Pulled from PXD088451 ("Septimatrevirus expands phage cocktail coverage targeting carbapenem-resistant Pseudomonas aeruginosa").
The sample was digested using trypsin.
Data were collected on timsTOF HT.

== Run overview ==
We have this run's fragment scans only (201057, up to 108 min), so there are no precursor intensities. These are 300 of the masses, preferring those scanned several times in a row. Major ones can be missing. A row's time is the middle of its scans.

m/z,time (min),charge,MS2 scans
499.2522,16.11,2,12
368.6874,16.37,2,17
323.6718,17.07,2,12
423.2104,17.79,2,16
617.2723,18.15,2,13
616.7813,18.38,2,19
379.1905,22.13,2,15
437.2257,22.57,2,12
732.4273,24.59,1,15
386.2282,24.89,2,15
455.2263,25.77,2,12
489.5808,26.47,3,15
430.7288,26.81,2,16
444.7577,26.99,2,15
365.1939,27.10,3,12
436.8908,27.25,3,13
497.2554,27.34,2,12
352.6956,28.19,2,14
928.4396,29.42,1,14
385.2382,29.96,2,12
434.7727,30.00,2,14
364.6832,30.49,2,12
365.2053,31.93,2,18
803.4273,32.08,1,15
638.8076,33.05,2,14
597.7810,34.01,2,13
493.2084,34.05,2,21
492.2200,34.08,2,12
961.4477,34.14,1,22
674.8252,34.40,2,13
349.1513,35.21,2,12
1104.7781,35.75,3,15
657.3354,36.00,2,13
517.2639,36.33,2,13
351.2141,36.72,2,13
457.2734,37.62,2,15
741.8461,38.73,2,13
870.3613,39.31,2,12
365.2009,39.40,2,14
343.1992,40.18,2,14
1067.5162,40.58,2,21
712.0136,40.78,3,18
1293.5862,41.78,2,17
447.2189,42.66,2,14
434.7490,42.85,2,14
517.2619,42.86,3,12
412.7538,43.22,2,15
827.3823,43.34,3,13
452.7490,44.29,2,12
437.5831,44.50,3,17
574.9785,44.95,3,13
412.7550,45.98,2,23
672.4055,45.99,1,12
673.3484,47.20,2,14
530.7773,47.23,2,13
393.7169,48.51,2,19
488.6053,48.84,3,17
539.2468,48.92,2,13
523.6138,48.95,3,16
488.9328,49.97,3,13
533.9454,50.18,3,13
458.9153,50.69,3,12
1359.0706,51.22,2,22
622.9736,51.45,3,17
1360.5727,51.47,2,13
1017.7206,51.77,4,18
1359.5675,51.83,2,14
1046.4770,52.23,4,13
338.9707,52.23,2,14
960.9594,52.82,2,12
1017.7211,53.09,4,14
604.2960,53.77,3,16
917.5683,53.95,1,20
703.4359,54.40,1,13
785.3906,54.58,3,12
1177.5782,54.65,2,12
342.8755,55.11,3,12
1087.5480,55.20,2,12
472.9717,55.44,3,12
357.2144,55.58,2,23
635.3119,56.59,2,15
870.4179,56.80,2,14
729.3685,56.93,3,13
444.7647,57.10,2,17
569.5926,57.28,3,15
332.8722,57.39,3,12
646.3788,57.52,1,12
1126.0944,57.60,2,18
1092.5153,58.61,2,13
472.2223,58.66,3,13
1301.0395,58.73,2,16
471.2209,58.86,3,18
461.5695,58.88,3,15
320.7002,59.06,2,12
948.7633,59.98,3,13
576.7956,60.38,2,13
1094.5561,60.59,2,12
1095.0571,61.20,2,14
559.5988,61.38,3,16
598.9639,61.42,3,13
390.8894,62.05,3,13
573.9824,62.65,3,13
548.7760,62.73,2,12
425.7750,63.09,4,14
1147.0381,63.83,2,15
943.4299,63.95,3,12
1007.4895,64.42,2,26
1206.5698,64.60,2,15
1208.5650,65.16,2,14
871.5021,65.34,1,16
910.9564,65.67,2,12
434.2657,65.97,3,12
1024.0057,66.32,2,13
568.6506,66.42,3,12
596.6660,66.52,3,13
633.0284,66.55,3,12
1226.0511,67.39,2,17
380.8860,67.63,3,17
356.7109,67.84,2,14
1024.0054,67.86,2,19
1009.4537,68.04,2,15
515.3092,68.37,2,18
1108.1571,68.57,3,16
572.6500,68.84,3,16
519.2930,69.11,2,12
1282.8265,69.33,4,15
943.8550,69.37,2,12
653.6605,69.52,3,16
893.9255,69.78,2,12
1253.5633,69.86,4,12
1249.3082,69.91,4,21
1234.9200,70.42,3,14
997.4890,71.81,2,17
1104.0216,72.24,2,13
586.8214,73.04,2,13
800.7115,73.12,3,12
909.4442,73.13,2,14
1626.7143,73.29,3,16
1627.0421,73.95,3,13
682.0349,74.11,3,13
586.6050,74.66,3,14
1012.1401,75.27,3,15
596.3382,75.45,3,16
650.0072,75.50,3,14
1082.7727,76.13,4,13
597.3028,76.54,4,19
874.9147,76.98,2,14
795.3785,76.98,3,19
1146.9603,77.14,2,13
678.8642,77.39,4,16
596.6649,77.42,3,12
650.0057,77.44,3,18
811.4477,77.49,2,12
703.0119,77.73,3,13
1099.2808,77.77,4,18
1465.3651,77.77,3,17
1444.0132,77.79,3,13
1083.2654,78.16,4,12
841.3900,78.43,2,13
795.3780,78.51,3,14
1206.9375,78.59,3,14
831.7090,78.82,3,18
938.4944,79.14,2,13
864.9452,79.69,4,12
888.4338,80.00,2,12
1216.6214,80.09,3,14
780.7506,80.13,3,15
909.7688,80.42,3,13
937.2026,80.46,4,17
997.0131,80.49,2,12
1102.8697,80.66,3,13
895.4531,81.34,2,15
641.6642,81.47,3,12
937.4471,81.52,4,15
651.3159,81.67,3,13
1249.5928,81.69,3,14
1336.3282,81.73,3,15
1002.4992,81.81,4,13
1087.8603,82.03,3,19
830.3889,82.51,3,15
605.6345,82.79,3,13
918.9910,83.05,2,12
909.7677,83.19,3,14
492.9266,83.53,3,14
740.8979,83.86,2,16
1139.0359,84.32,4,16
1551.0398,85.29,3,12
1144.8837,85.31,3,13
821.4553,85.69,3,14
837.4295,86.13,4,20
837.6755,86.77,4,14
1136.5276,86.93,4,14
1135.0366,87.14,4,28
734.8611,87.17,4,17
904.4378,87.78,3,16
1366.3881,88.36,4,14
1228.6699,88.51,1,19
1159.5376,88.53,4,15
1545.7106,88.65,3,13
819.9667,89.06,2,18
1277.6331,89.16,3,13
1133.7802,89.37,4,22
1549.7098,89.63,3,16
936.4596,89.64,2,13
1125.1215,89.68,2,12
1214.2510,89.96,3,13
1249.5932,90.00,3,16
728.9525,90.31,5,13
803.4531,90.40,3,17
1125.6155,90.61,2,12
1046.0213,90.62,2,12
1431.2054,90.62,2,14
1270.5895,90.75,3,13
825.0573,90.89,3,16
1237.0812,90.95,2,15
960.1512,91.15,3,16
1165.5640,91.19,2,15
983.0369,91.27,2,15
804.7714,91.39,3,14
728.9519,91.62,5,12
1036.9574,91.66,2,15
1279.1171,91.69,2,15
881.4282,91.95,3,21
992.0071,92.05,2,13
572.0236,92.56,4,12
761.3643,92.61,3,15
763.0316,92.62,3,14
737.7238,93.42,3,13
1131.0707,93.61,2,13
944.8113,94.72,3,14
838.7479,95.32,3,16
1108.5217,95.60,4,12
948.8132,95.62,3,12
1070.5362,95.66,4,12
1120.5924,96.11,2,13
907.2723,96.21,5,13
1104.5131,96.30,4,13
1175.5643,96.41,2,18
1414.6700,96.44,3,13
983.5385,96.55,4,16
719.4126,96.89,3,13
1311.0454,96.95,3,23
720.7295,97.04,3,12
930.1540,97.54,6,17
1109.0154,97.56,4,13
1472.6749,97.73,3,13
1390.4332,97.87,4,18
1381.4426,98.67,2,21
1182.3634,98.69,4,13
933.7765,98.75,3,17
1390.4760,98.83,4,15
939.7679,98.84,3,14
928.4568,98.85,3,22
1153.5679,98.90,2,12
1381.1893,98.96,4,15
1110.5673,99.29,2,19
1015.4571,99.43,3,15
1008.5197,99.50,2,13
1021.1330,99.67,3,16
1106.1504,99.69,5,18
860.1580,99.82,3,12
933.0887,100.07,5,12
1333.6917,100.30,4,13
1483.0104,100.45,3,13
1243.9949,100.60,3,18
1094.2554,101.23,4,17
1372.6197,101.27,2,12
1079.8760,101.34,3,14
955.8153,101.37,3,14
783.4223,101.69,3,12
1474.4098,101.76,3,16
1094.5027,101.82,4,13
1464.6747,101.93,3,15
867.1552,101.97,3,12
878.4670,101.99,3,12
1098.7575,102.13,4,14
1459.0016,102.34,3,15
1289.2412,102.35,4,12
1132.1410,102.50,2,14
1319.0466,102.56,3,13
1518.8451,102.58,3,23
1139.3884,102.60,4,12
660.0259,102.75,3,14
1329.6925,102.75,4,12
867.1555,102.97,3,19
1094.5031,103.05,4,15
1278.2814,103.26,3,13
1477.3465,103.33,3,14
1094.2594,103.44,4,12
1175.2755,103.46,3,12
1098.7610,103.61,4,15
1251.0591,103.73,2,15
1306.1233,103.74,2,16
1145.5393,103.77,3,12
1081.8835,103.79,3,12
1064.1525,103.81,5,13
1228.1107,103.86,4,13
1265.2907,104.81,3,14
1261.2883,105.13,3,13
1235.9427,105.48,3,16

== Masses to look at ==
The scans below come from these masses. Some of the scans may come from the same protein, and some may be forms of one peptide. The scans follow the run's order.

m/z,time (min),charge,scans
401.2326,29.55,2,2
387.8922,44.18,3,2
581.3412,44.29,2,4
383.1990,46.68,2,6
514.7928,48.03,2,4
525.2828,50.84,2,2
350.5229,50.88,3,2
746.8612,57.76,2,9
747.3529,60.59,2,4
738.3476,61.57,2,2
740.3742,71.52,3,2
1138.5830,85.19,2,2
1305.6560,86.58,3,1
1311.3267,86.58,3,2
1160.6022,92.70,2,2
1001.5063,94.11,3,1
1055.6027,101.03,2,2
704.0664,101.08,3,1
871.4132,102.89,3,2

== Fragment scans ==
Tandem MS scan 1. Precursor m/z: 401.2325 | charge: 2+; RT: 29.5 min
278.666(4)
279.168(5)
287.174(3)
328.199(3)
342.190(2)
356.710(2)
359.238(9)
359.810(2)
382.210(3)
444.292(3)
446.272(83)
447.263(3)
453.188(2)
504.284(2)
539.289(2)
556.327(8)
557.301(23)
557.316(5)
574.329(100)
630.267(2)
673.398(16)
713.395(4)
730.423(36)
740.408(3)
Matched peaks:
278.666 → y5-H2O(2+)
328.199 → y6-H2O(2+)
356.710 → y7-H2O(2+)
359.238 → y3
446.272 → y4
539.289 → b6-NH3
556.327 → y5-H2O
557.301 → y5-NH3
574.329 → y5
673.398 → y6
713.395 → y7-NH3
730.423 → y7
Hits:
#1 AGVQSIAR (99%)

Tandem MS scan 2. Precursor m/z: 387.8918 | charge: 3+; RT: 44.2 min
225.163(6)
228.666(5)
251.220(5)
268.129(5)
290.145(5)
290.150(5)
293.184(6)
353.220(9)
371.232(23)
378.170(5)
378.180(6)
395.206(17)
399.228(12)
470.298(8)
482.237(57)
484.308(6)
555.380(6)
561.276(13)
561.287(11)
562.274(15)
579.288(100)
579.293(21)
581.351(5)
Matched peaks:
225.163 → b2-NH3
290.150 → y5(2+)
353.220 → b3-H2O
371.232 → b3
378.180 → y3-NH3
395.206 → y3
470.298 → internal KEIV
482.237 → y4
484.308 → b4
561.276 → y5-H2O
579.288 → y5
Hits:
#1 LKEIVPSYGR (99%)

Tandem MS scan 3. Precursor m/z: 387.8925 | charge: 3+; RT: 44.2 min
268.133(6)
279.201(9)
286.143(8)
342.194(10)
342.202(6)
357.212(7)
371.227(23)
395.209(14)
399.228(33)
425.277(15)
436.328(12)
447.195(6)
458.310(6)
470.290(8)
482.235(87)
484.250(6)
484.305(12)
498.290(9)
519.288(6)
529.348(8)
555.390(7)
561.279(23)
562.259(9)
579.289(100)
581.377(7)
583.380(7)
Same precursor as scan 2 and at about the same time. The peaks in common include scan 2's b3, b4, y3, y4 and y5.
Matched peaks:
342.202 → internal EIV
371.227 → b3
395.209 → y3
482.235 → y4
484.305 → b4
555.390 → a5
561.279 → y5-H2O
562.259 → y5-NH3
579.289 → y5
583.380 → b5
Hits:
#1 LKEIVPSYGR (99%)

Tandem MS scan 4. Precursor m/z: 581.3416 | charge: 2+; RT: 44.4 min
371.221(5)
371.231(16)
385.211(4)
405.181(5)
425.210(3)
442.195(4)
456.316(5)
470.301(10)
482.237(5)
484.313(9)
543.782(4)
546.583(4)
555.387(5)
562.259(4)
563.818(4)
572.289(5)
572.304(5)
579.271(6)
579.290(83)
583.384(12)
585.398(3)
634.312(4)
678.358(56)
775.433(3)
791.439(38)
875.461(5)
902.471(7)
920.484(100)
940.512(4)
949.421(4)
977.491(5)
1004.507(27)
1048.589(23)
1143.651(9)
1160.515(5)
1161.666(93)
Same neutral mass as scan 3, in a different charge state and at about the same time. Shared peaks include scan 3's b3, b4, b5, y4 and y5.
Matched peaks:
371.231 → b3
405.181 → internal PSYG
456.316 → a4
470.301 → internal KEIV
482.237 → y4
484.313 → b4
555.387 → a5
562.259 → y5-NH3
579.290 → y5
583.384 → b5
678.358 → y6
791.439 → y7
902.471 → y8-H2O
920.484 → y8
1048.589 → y9
1161.666 → precursor
Hits:
#1 LKEIVPSYGR (90%)

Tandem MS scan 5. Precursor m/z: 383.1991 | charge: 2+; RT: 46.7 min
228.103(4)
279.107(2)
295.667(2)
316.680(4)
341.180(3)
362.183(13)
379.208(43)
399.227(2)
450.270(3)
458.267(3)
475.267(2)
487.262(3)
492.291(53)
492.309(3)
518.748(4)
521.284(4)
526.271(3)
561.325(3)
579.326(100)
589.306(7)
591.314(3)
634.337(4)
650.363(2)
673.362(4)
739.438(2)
Matched peaks:
316.680 → y6-H2O(2+)
362.183 → y3-NH3
379.208 → y3
475.267 → y4-NH3
492.291 → y4
561.325 → y5-H2O
579.326 → y5
650.363 → y6
Hits:
#1 DASLFGR (98%)

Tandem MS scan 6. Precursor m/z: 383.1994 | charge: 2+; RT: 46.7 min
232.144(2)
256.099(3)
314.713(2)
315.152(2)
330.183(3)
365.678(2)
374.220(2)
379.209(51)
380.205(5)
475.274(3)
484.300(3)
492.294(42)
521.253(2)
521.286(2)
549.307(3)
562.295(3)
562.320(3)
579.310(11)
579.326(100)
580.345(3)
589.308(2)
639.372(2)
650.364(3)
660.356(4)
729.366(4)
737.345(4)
The same precursor as scan 5 and at about the same time. Shared peaks include that scan's y3, y4, y5 and y6.
Matched peaks:
379.209 → y3
492.294 → y4
562.295 → y5-NH3
579.326 → y5
650.364 → y6
Hits:
#1 DASLFGR (99%)

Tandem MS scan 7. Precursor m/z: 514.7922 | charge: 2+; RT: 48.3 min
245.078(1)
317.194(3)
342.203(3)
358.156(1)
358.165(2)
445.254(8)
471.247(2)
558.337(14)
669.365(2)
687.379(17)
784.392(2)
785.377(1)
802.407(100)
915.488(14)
Matched peaks:
245.078 → internal DE
317.194 → y3
342.203 → b3
445.254 → y4
471.247 → b4
558.337 → y5
669.365 → y6-H2O
687.379 → y6
784.392 → y7-H2O
785.377 → y7-NH3
802.407 → y7
915.488 → y8
Hits:
#1 LIDELQAAR (99%)

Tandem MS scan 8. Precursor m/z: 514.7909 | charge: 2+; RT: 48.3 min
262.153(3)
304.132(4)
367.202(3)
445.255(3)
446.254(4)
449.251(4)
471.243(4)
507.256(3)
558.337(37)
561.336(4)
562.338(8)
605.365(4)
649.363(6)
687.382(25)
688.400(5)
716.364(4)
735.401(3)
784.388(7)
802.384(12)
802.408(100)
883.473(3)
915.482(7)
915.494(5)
The same precursor as scan 7 and at about the same time. The peaks in common include scan 7's b4, y4, y5, y6, y7 and y8.
Matched peaks:
445.255 → y4
449.251 → y8-H2O(2+)
471.243 → b4
558.337 → y5
687.382 → y6
784.388 → y7-H2O
802.408 → y7
915.494 → y8
Hits:
#1 LIDELQAAR (99%)

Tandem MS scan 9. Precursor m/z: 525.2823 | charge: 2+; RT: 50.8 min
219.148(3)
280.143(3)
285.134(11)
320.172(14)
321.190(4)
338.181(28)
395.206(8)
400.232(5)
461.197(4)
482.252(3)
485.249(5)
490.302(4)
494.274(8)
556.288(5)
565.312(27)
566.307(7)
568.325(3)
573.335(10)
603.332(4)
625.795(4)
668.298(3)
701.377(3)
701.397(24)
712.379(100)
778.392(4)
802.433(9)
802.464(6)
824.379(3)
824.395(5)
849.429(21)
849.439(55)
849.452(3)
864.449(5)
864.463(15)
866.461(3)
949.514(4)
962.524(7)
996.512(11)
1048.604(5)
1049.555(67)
Matched peaks:
285.134 → internal HF
320.172 → b3-H2O
338.181 → b3
395.206 → y3
485.249 → b4
494.274 → y4
556.288 → b5
565.312 → y5
712.379 → b7
849.439 → y7
962.524 → y8
1049.555 → precursor
Hits:
#1 SLHFAVGYR (99%)

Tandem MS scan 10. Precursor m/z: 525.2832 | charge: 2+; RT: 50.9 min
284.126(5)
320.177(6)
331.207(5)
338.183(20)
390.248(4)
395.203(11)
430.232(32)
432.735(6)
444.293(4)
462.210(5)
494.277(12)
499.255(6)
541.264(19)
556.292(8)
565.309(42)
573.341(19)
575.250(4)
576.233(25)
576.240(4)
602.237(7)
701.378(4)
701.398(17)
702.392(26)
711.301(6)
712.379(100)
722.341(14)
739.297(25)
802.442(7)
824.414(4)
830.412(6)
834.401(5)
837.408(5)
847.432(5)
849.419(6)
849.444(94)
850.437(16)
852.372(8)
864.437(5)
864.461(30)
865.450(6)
Same precursor as scan 9 and at about the same time. Recurring here: that scan's b3, b5, b7, y3, y4, y5 and y7.
Matched peaks:
320.177 → b3-H2O
338.183 → b3
395.203 → y3
494.277 → y4
556.292 → b5
565.309 → y5
712.379 → b7
849.444 → y7
Hits:
#1 SLHFAVGYR (99%)

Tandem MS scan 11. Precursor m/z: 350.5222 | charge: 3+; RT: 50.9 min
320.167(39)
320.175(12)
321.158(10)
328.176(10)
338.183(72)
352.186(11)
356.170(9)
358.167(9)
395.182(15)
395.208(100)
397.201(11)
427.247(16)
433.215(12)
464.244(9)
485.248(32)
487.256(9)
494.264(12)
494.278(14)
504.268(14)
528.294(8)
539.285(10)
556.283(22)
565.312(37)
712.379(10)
The same neutral mass as scan 9, in a different charge state and at about the same time. Recurring here: that scan's b3, b4, b5, b7, y3, y4 and y5.
Matched peaks:
320.175 → b3-H2O
321.158 → y2-NH3
328.176 → b6(2+)
338.183 → b3
356.170 → internal HFA
395.208 → y3
485.248 → b4
494.278 → y4
528.294 → a5
556.283 → b5
565.312 → y5
712.379 → b7
Hits:
#1 SLHFAVGYR (98%)

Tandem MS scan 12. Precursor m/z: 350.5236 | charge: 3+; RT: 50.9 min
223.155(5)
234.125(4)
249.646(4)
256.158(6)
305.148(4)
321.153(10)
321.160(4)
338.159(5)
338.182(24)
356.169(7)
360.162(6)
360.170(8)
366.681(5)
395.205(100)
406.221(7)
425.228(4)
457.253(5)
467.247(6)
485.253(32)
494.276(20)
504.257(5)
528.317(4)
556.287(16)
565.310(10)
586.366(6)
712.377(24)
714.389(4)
The same neutral mass as scan 9, at another charge and at about the same time. Recurring here: that scan's b3, b4, b5, b7, y3, y4 and y5.
Matched peaks:
234.125 → b4-H2O(2+)
321.153 → y2-NH3
338.182 → b3
395.205 → y3
425.228 → y7(2+)
457.253 → a4
467.247 → b4-H2O
485.253 → b4
494.276 → y4
556.287 → b5
565.310 → y5
712.377 → b7
Hits:
#1 SLHFAVGYR (99%)

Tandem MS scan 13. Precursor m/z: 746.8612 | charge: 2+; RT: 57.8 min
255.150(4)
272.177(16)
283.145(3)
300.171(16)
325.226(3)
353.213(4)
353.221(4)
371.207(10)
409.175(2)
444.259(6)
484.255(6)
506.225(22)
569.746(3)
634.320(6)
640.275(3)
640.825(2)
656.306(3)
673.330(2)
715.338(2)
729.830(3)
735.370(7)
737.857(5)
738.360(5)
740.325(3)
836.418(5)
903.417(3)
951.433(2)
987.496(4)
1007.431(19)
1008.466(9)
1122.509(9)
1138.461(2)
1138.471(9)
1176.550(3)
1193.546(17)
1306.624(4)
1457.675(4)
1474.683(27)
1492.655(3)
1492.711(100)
Matched peaks:
272.177 → a2
300.171 → b2
371.207 → b3
409.175 → y4
506.225 → y5
634.320 → y6
640.275 → b6-NH3
673.330 → b13(2+)
735.370 → y7
737.857 → precursor-H2O(2+)
738.360 → precursor-H2O(2+)+i
836.418 → y8
951.433 → y9
987.496 → b9
1008.466 → y10
1122.509 → y11
1193.546 → y12
1306.624 → y13
1492.711 → precursor
Hits:
#1 WLANGDTTKPFGGE (99%)

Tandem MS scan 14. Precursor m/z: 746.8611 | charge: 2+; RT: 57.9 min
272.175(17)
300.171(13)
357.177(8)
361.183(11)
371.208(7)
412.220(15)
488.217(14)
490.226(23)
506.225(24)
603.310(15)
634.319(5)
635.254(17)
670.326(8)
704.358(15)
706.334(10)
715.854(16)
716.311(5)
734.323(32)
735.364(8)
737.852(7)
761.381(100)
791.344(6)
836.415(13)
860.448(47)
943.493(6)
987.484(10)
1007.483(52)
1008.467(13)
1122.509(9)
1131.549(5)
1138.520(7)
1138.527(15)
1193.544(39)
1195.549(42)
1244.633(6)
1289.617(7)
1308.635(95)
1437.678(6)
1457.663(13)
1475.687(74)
Same precursor as scan 13 and at about the same time. The peaks in common include that scan's b9, y5, y6, y7, y8, y10, y11 and y12.
Matched peaks:
272.175 → a2
300.171 → b2
371.208 → b3
488.217 → y5-H2O
506.225 → y5
634.319 → y6
735.364 → y7
737.852 → precursor-H2O(2+)
836.415 → y8
987.484 → b9
1008.467 → y10
1122.509 → y11
1193.544 → y12
Hits:
#1 WLANGDTTKPFGGE (99%)
Likely co-fragmented peptide: GELGMM[+15.9949]VGTLEEGR (2+), giving b4 357.177, y3 361.183, y4 490.226, y5 603.310, b6 635.254, y6 704.358, b7 734.323, y7 761.381, b8 791.344, y8 860.448, y9 1007.483, y10 1138.527, y11 1195.549, y12 1308.635, y13 1437.678

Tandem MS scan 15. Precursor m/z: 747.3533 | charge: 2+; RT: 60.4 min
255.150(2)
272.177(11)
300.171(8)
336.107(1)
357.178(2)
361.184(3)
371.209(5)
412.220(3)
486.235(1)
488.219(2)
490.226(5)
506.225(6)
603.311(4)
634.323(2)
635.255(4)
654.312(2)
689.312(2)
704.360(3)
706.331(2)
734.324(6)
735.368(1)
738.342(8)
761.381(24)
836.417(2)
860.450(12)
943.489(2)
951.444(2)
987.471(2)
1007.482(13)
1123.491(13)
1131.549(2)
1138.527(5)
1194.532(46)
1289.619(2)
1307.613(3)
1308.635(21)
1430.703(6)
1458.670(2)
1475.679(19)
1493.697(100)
Compared with scan 13, the neutral mass is about 0.98 Da heavier. Shared peaks include scan 13's b2, b3, y5, y6, y7, y8 and y9. Shifted by that mass: that scan's y11 to 1123.491, y12 to 1194.532, y13 to 1307.613.
Matched peaks:
272.177 → a2
300.171 → b2
357.178 → internal LAN[+0.9840]G
371.209 → b3
486.235 → b4
488.219 → y5-H2O
506.225 → y5
634.323 → y6
654.312 → y13(2+)
735.368 → y7
738.342 → precursor-H2O(2+)
836.417 → y8
951.444 → y9
1123.491 → y11
1194.532 → y12
1289.619 → b12
1307.613 → y13
1493.697 → precursor
Hits:
#1 WLAN[+0.9840]GDTTKPFGGE (99%)

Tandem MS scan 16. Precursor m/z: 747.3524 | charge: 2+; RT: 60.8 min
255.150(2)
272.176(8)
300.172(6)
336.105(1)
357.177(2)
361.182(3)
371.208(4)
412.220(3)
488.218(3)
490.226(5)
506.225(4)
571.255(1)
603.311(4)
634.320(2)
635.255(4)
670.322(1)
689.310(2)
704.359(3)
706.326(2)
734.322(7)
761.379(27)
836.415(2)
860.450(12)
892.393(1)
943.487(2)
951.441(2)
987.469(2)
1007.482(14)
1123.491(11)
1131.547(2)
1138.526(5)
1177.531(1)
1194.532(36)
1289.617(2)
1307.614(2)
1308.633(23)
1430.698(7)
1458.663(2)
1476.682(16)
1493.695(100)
The same precursor as scan 15 and at about the same time. Recurring here: that scan's b12, y5, y6, y8, y9, y11, y12 and y13.
Matched peaks:
272.176 → a2
300.172 → b2
357.177 → internal LAN[+0.9840]G
371.208 → b3
488.218 → y5-H2O
506.225 → y5
634.320 → y6
836.415 → y8
951.441 → y9
1123.491 → y11
1194.532 → y12
1289.617 → b12
1307.614 → y13
1493.695 → precursor
Hits:
#1 WLAN[+0.9840]GDTTKPFGGE (98%)

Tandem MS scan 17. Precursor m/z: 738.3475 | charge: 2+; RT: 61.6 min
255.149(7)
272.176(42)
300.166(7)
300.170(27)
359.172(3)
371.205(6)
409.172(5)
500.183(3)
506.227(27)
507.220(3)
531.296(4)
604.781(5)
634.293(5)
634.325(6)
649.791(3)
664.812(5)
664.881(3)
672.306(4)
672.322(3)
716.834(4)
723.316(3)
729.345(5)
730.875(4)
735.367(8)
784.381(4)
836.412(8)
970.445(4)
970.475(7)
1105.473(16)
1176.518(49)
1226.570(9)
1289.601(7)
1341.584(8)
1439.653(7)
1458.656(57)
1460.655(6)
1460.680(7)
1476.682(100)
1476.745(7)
Against scan 14, the neutral mass is about 17.03 Da lighter. The peaks in common include that scan's b2, b3, y5, y6, y7 and y8. Moved by the same mass: scan 14's b9 to 970.475, y11 to 1105.473, y12 to 1176.518.
Matched peaks:
272.176 → a2
300.170 → b2
359.172 → internal PFGG
371.205 → b3
409.172 → y4
506.227 → y5
634.325 → y6
664.812 → b13(2+)
723.316 → b7-H2O
729.345 → precursor-H2O(2+)
735.367 → y7
836.412 → y8
970.475 → b9
1105.473 → y11
1176.518 → y12
1289.601 → y13
Hits:
#1 WLAN[-17.0265]GDTTKPFGGE (70%)
#2 another sequence or form (30%)

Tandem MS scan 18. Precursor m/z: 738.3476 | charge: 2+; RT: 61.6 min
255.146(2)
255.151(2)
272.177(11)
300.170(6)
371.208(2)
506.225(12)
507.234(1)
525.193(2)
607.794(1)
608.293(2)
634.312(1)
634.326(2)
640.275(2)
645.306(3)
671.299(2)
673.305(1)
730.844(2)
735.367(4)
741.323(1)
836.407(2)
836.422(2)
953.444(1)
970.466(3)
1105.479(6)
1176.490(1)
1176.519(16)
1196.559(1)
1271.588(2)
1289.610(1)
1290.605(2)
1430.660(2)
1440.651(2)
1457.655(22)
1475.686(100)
Against scan 14, this peptide measures about 17.03 Da lighter. Recurring here: scan 14's b2, b3, y5, y6, y7 and y8. Shifted by that mass: scan 14's b9 to 970.466, y11 to 1105.479, y12 to 1176.519.
Matched peaks:
272.177 → a2
300.170 → b2
371.208 → b3
506.225 → y5
507.234 → b5-H2O
607.794 → b11(2+)
608.293 → b11(2+)+i
634.326 → y6
640.275 → b6
645.306 → y13(2+)
735.367 → y7
741.323 → b7
836.422 → y8
953.444 → b9-NH3
970.466 → b9
1105.479 → y11
1176.519 → y12
1196.559 → b11-H2O
1271.588 → b12
1289.610 → y13
1290.605 → y13+i
1475.686 → precursor
Hits:
#1 WLAN[-17.0265]GDTTKPFGGE (70%)
#2 another sequence or form (30%)

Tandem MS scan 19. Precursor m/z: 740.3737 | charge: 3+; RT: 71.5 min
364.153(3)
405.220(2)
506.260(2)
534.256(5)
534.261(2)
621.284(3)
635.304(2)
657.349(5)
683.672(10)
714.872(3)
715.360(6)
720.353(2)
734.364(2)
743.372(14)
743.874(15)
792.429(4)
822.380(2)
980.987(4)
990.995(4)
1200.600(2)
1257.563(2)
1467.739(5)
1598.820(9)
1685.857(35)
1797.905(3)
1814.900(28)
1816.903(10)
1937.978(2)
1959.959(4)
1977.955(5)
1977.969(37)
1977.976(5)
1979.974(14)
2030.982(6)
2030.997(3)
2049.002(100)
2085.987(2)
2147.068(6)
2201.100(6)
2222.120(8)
Matched peaks:
364.153 → internal AYE
405.220 → b4
506.260 → a5
534.256 → b5
621.284 → b6
657.349 → y13(2+)
683.672 → y20(3+)
734.364 → b7
743.372 → y15(2+)
743.874 → y15(2+)+i
792.429 → y8
1200.600 → y12
1467.739 → y15-H2O
1598.820 → y16
1685.857 → y17
1814.900 → y18
1959.959 → y19-H2O
1977.955 → y19
2030.982 → y20-H2O
2049.002 → y20
Hits:
#1 AVAYESLGDLHDGVMSASVIGK (90%)

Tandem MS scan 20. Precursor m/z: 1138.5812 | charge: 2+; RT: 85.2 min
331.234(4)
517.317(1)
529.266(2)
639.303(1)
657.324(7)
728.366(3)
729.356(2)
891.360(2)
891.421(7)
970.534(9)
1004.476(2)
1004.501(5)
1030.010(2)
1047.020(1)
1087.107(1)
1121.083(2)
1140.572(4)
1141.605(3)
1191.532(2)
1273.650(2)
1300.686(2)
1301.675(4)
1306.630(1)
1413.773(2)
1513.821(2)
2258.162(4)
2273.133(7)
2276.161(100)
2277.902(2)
Matched peaks:
331.234 → y3
517.317 → y4
529.266 → b6
639.303 → b8-H2O
657.324 → b8
728.366 → b9
891.421 → b10
970.534 → y8
1004.501 → b11
1306.630 → b15
2276.161 → precursor
Hits:
#1 ALAASDGAAYLSGSAPLENWIAK (90%)

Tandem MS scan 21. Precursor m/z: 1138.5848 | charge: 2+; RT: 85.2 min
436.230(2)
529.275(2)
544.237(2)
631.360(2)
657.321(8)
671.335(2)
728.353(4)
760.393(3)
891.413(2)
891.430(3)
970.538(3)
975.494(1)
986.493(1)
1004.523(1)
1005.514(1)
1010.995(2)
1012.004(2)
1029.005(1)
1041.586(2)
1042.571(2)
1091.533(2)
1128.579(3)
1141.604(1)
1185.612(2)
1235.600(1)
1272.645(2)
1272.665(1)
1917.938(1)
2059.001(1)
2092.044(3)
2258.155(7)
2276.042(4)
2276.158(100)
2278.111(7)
The same precursor as scan 20 and at about the same time. Recurring here: that scan's b8, b9, b10, b11 and y8.
Matched peaks:
631.360 → y5
657.321 → b8
728.353 → b9
760.393 → y6
891.413 → b10
970.538 → y8
975.494 → y19(2+)
986.493 → b11-H2O
1004.523 → b11
1010.995 → y20(2+)
1041.586 → y9
1091.533 → b12
1185.612 → y11
1235.600 → b14
1272.665 → y12
2059.001 → b21
2092.044 → y21
2276.158 → precursor
Hits:
#1 ALAASDGAAYLSGSAPLENWIAK (99%)

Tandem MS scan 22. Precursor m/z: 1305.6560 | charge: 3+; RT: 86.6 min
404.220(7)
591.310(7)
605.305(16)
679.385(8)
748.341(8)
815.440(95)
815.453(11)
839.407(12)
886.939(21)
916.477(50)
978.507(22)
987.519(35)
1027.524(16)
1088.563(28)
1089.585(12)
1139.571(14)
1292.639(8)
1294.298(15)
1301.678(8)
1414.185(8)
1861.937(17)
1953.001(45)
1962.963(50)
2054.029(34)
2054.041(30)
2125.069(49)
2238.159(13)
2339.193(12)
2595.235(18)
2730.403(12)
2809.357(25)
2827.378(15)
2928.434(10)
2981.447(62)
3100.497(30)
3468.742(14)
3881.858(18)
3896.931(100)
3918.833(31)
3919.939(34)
Matched peaks:
404.220 → y3
605.305 → y5
748.341 → b8
815.440 → y7
916.477 → y8
987.519 → y9
1027.524 → y19(2+)
1088.563 → y10
1861.937 → b18
1953.001 → y18
1962.963 → b19
2054.041 → y19
2125.069 → y20
2238.159 → y21
2339.193 → y22
2595.235 → b25-H2O
2809.357 → b27-H2O
2827.378 → b27
2928.434 → b28
2981.447 → b29-H2O
3100.497 → b30
Hits:
#1 LGMSSANSPNNLYNLTIATPTSTTYTLTATPINSQTR (90%)

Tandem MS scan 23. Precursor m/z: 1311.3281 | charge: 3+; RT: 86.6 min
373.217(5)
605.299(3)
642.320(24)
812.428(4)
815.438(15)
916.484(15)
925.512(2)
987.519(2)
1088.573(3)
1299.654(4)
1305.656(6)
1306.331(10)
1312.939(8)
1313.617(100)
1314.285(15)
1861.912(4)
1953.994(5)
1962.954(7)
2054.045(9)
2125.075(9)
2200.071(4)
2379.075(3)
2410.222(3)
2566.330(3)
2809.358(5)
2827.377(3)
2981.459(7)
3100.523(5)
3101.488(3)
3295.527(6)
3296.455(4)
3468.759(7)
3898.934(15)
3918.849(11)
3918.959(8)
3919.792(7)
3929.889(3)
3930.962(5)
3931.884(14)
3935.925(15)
Matched peaks:
605.299 → y5
815.438 → y7
916.484 → y8
987.519 → y9
1088.573 → y10
2054.045 → y19
2125.075 → y20
2566.330 → y24
Hits:
#1 LGM[+15.9949]SSANSPNNLYNLTIATPTSTTYTLTATPINSQTR at M+1 (45%)
#2 another sequence or form (55%)

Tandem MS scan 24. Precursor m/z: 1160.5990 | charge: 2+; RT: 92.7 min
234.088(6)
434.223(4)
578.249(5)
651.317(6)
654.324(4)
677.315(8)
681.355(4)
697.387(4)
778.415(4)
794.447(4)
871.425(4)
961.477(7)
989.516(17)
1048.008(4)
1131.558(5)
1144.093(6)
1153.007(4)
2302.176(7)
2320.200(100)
Matched peaks:
578.249 → b5
651.317 → y6
677.315 → b6
961.477 → b9
989.516 → y10
1131.558 → b11
2320.200 → precursor
Hits:
#1 ELYDGVGQVGILSPAGLFAGNSR (90%)

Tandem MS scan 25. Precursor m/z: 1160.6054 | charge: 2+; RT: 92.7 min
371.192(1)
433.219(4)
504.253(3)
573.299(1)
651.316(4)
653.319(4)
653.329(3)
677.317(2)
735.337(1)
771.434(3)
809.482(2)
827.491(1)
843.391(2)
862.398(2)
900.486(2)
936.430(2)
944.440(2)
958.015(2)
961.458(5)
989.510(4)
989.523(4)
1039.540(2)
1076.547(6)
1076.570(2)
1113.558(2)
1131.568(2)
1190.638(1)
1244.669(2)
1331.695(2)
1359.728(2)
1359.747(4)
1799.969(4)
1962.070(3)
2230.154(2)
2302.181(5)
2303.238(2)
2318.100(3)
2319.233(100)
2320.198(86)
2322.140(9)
The same precursor as scan 24 and at about the same time. Shared peaks include scan 24's b6, b9, b11, y6 and y10.
Matched peaks:
433.219 → y4
504.253 → y5
651.316 → y6
677.317 → b6
862.398 → b8
900.486 → y19(2+)
944.440 → b9-NH3
958.015 → y20(2+)
961.458 → b9
989.510 → y10
1039.540 → y21(2+)
1076.547 → y11
1113.558 → b11-H2O
1131.568 → b11
1244.669 → b12
1331.695 → b13
1359.747 → y14
1799.969 → y19
2320.198 → precursor
Hits:
#1 ELYDGVGQVGILSPAGLFAGNSR (99%)

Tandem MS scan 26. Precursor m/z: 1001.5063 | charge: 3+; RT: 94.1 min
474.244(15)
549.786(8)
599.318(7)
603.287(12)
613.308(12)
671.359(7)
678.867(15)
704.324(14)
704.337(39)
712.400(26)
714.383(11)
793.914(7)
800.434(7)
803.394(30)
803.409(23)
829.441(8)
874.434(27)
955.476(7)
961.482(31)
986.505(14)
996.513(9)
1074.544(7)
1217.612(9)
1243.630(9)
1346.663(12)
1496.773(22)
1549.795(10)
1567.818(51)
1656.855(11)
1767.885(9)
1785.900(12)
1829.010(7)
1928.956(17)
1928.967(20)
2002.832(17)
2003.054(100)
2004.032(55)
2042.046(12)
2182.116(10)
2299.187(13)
Matched peaks:
474.244 → y4
599.318 → b5
603.287 → y5
704.337 → y6
712.400 → b6
803.394 → y7
874.434 → y8
961.482 → y9
996.513 → b10-H2O
1074.544 → y10
1217.612 → y11
1243.630 → b12
1346.663 → y12
1496.773 → b15-H2O
1567.818 → b16-H2O
1656.855 → b17
1767.885 → b18-H2O
1785.900 → b18
1928.956 → b19
2042.046 → b20
2182.116 → b22-H2O
2299.187 → b23
Hits:
#1 QTIQQIGSSATQLASAAEE[+14.0157]LSAVTEQGNR (40%)
#2 another sequence or form (60%)

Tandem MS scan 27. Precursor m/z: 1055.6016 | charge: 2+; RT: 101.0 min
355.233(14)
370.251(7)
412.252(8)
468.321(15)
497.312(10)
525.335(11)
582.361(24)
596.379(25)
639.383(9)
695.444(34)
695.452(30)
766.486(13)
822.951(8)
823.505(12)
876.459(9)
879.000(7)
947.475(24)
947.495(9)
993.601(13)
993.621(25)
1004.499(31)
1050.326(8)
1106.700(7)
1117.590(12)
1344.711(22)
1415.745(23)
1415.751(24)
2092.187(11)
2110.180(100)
Matched peaks:
355.233 → b4
468.321 → b5
525.335 → b6
596.379 → b7
695.444 → b8
766.486 → b9
823.505 → b10
876.459 → y8
947.475 → y9
993.601 → b12
1004.499 → y10
1106.700 → b13
1117.590 → y11
1344.711 → y14
1415.751 → y15
2110.180 → precursor
Hits:
#1 VAAIIGAVAGGLLGAATEEGLTR (99%)

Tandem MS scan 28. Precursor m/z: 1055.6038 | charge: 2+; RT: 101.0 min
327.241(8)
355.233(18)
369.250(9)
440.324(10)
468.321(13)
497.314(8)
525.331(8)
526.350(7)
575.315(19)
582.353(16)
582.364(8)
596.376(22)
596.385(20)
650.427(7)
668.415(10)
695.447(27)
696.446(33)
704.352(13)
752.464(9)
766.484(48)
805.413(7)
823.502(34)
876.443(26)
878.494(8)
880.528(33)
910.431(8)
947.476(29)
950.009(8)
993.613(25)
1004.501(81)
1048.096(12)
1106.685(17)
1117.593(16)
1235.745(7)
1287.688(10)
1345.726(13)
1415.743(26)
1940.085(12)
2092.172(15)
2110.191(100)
Same precursor as scan 27 and at about the same time. The peaks in common include that scan's b10, b12, b13, y8, y9, y10, y11 and y15.
Matched peaks:
327.241 → a4
355.233 → b4
369.250 → internal AAII
440.324 → a5
468.321 → b5
525.331 → b6
575.315 → y5
596.376 → b7
695.447 → b8
704.352 → y6
766.484 → b9
805.413 → y7
823.502 → b10
876.443 → y8
878.494 → y19(2+)
880.528 → b11
947.476 → y9
993.613 → b12
1004.501 → y10
1106.685 → b13
1117.593 → y11
1287.688 → y13
1415.743 → y15
1940.085 → y21
2110.191 → precursor
Hits:
#1 VAAIIGAVAGGLLGAATEEGLTR (99%)

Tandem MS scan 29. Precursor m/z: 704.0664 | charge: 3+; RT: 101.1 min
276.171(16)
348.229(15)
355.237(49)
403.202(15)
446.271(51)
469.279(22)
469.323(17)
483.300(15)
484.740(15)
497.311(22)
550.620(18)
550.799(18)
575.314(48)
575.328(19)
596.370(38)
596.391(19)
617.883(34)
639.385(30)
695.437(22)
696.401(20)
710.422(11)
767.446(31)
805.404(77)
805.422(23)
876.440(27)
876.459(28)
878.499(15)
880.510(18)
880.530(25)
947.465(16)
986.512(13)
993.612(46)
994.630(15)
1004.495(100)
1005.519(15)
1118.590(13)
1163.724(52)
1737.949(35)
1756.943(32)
Same neutral mass as scan 27, in a different charge state and at about the same time. Recurring here: scan 27's b4, b7, b8, b12, y8, y9 and y10.
Matched peaks:
276.171 → y2
355.237 → b4
403.202 → y7(2+)
446.271 → y4
575.314 → y5
596.370 → b7
695.437 → b8
805.404 → y7
876.440 → y8
878.499 → y19(2+)
880.530 → b11
947.465 → y9
993.612 → b12
1004.495 → y10
1163.724 → b14
1737.949 → y19-H2O
Hits:
#1 VAAIIGAVAGGLLGAATEEGLTR (99%)

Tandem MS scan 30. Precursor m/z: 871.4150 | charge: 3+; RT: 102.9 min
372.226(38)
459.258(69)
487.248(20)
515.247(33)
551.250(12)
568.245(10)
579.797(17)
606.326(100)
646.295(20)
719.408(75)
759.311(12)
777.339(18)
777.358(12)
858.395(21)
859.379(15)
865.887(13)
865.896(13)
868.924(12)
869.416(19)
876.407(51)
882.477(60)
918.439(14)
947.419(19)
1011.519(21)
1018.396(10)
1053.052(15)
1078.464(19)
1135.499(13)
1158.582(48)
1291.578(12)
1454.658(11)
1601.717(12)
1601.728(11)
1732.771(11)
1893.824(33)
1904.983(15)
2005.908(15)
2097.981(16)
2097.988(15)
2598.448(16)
Matched peaks: none
Hits: unidentified
Part of the spectrum fits: TGENIFDVNSGVGYFEYIFSPQK (3+), giving y3 372.226, y4 459.258, b5 515.247, y5 606.326, y6 719.408, b7 777.339, b8 876.407, y7 882.477, y8 1011.519, y9 1158.582, b18 2005.908

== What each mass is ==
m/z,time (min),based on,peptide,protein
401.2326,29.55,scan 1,AGVQSIAR,-
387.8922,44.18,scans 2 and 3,LKEIVPSYGR,-
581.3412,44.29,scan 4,LKEIVPSYGR,-
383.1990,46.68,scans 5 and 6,DASLFGR,-
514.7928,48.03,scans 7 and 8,LIDELQAAR,-
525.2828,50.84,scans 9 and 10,SLHFAVGYR,-
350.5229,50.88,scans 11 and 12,SLHFAVGYR,-
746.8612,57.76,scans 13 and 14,WLANGDTTKPFGGE,Uncharacterized protein (A0A6M4B9T0)
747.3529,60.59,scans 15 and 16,WLAN[+0.9840]GDTTKPFGGE,Uncharacterized protein (A0A6M4B9T0)
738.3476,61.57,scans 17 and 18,WLAN[-17.0265]GDTTKPFGGE (uncertain),"Uncharacterized protein (A0A6M4B9T0), if the peptide is right"
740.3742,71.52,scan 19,AVAYESLGDLHDGVMSASVIGK,-
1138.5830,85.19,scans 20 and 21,ALAASDGAAYLSGSAPLENWIAK,-
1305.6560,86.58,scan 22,LGMSSANSPNNLYNLTIATPTSTTYTLTATPINSQTR,-
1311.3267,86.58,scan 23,LGM[+15.9949]SSANSPNNLYNLTIATPTSTTYTLTATPINSQTR at M+1 (only a guess),-
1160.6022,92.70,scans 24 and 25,ELYDGVGQVGILSPAGLFAGNSR,-
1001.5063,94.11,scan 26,QTIQQIGSSATQLASAAEE[+14.0157]LSAVTEQGNR (only a guess),-
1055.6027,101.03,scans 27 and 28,VAAIIGAVAGGLLGAATEEGLTR,-
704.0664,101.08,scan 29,VAAIIGAVAGGLLGAATEEGLTR,-
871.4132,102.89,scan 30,not assigned,-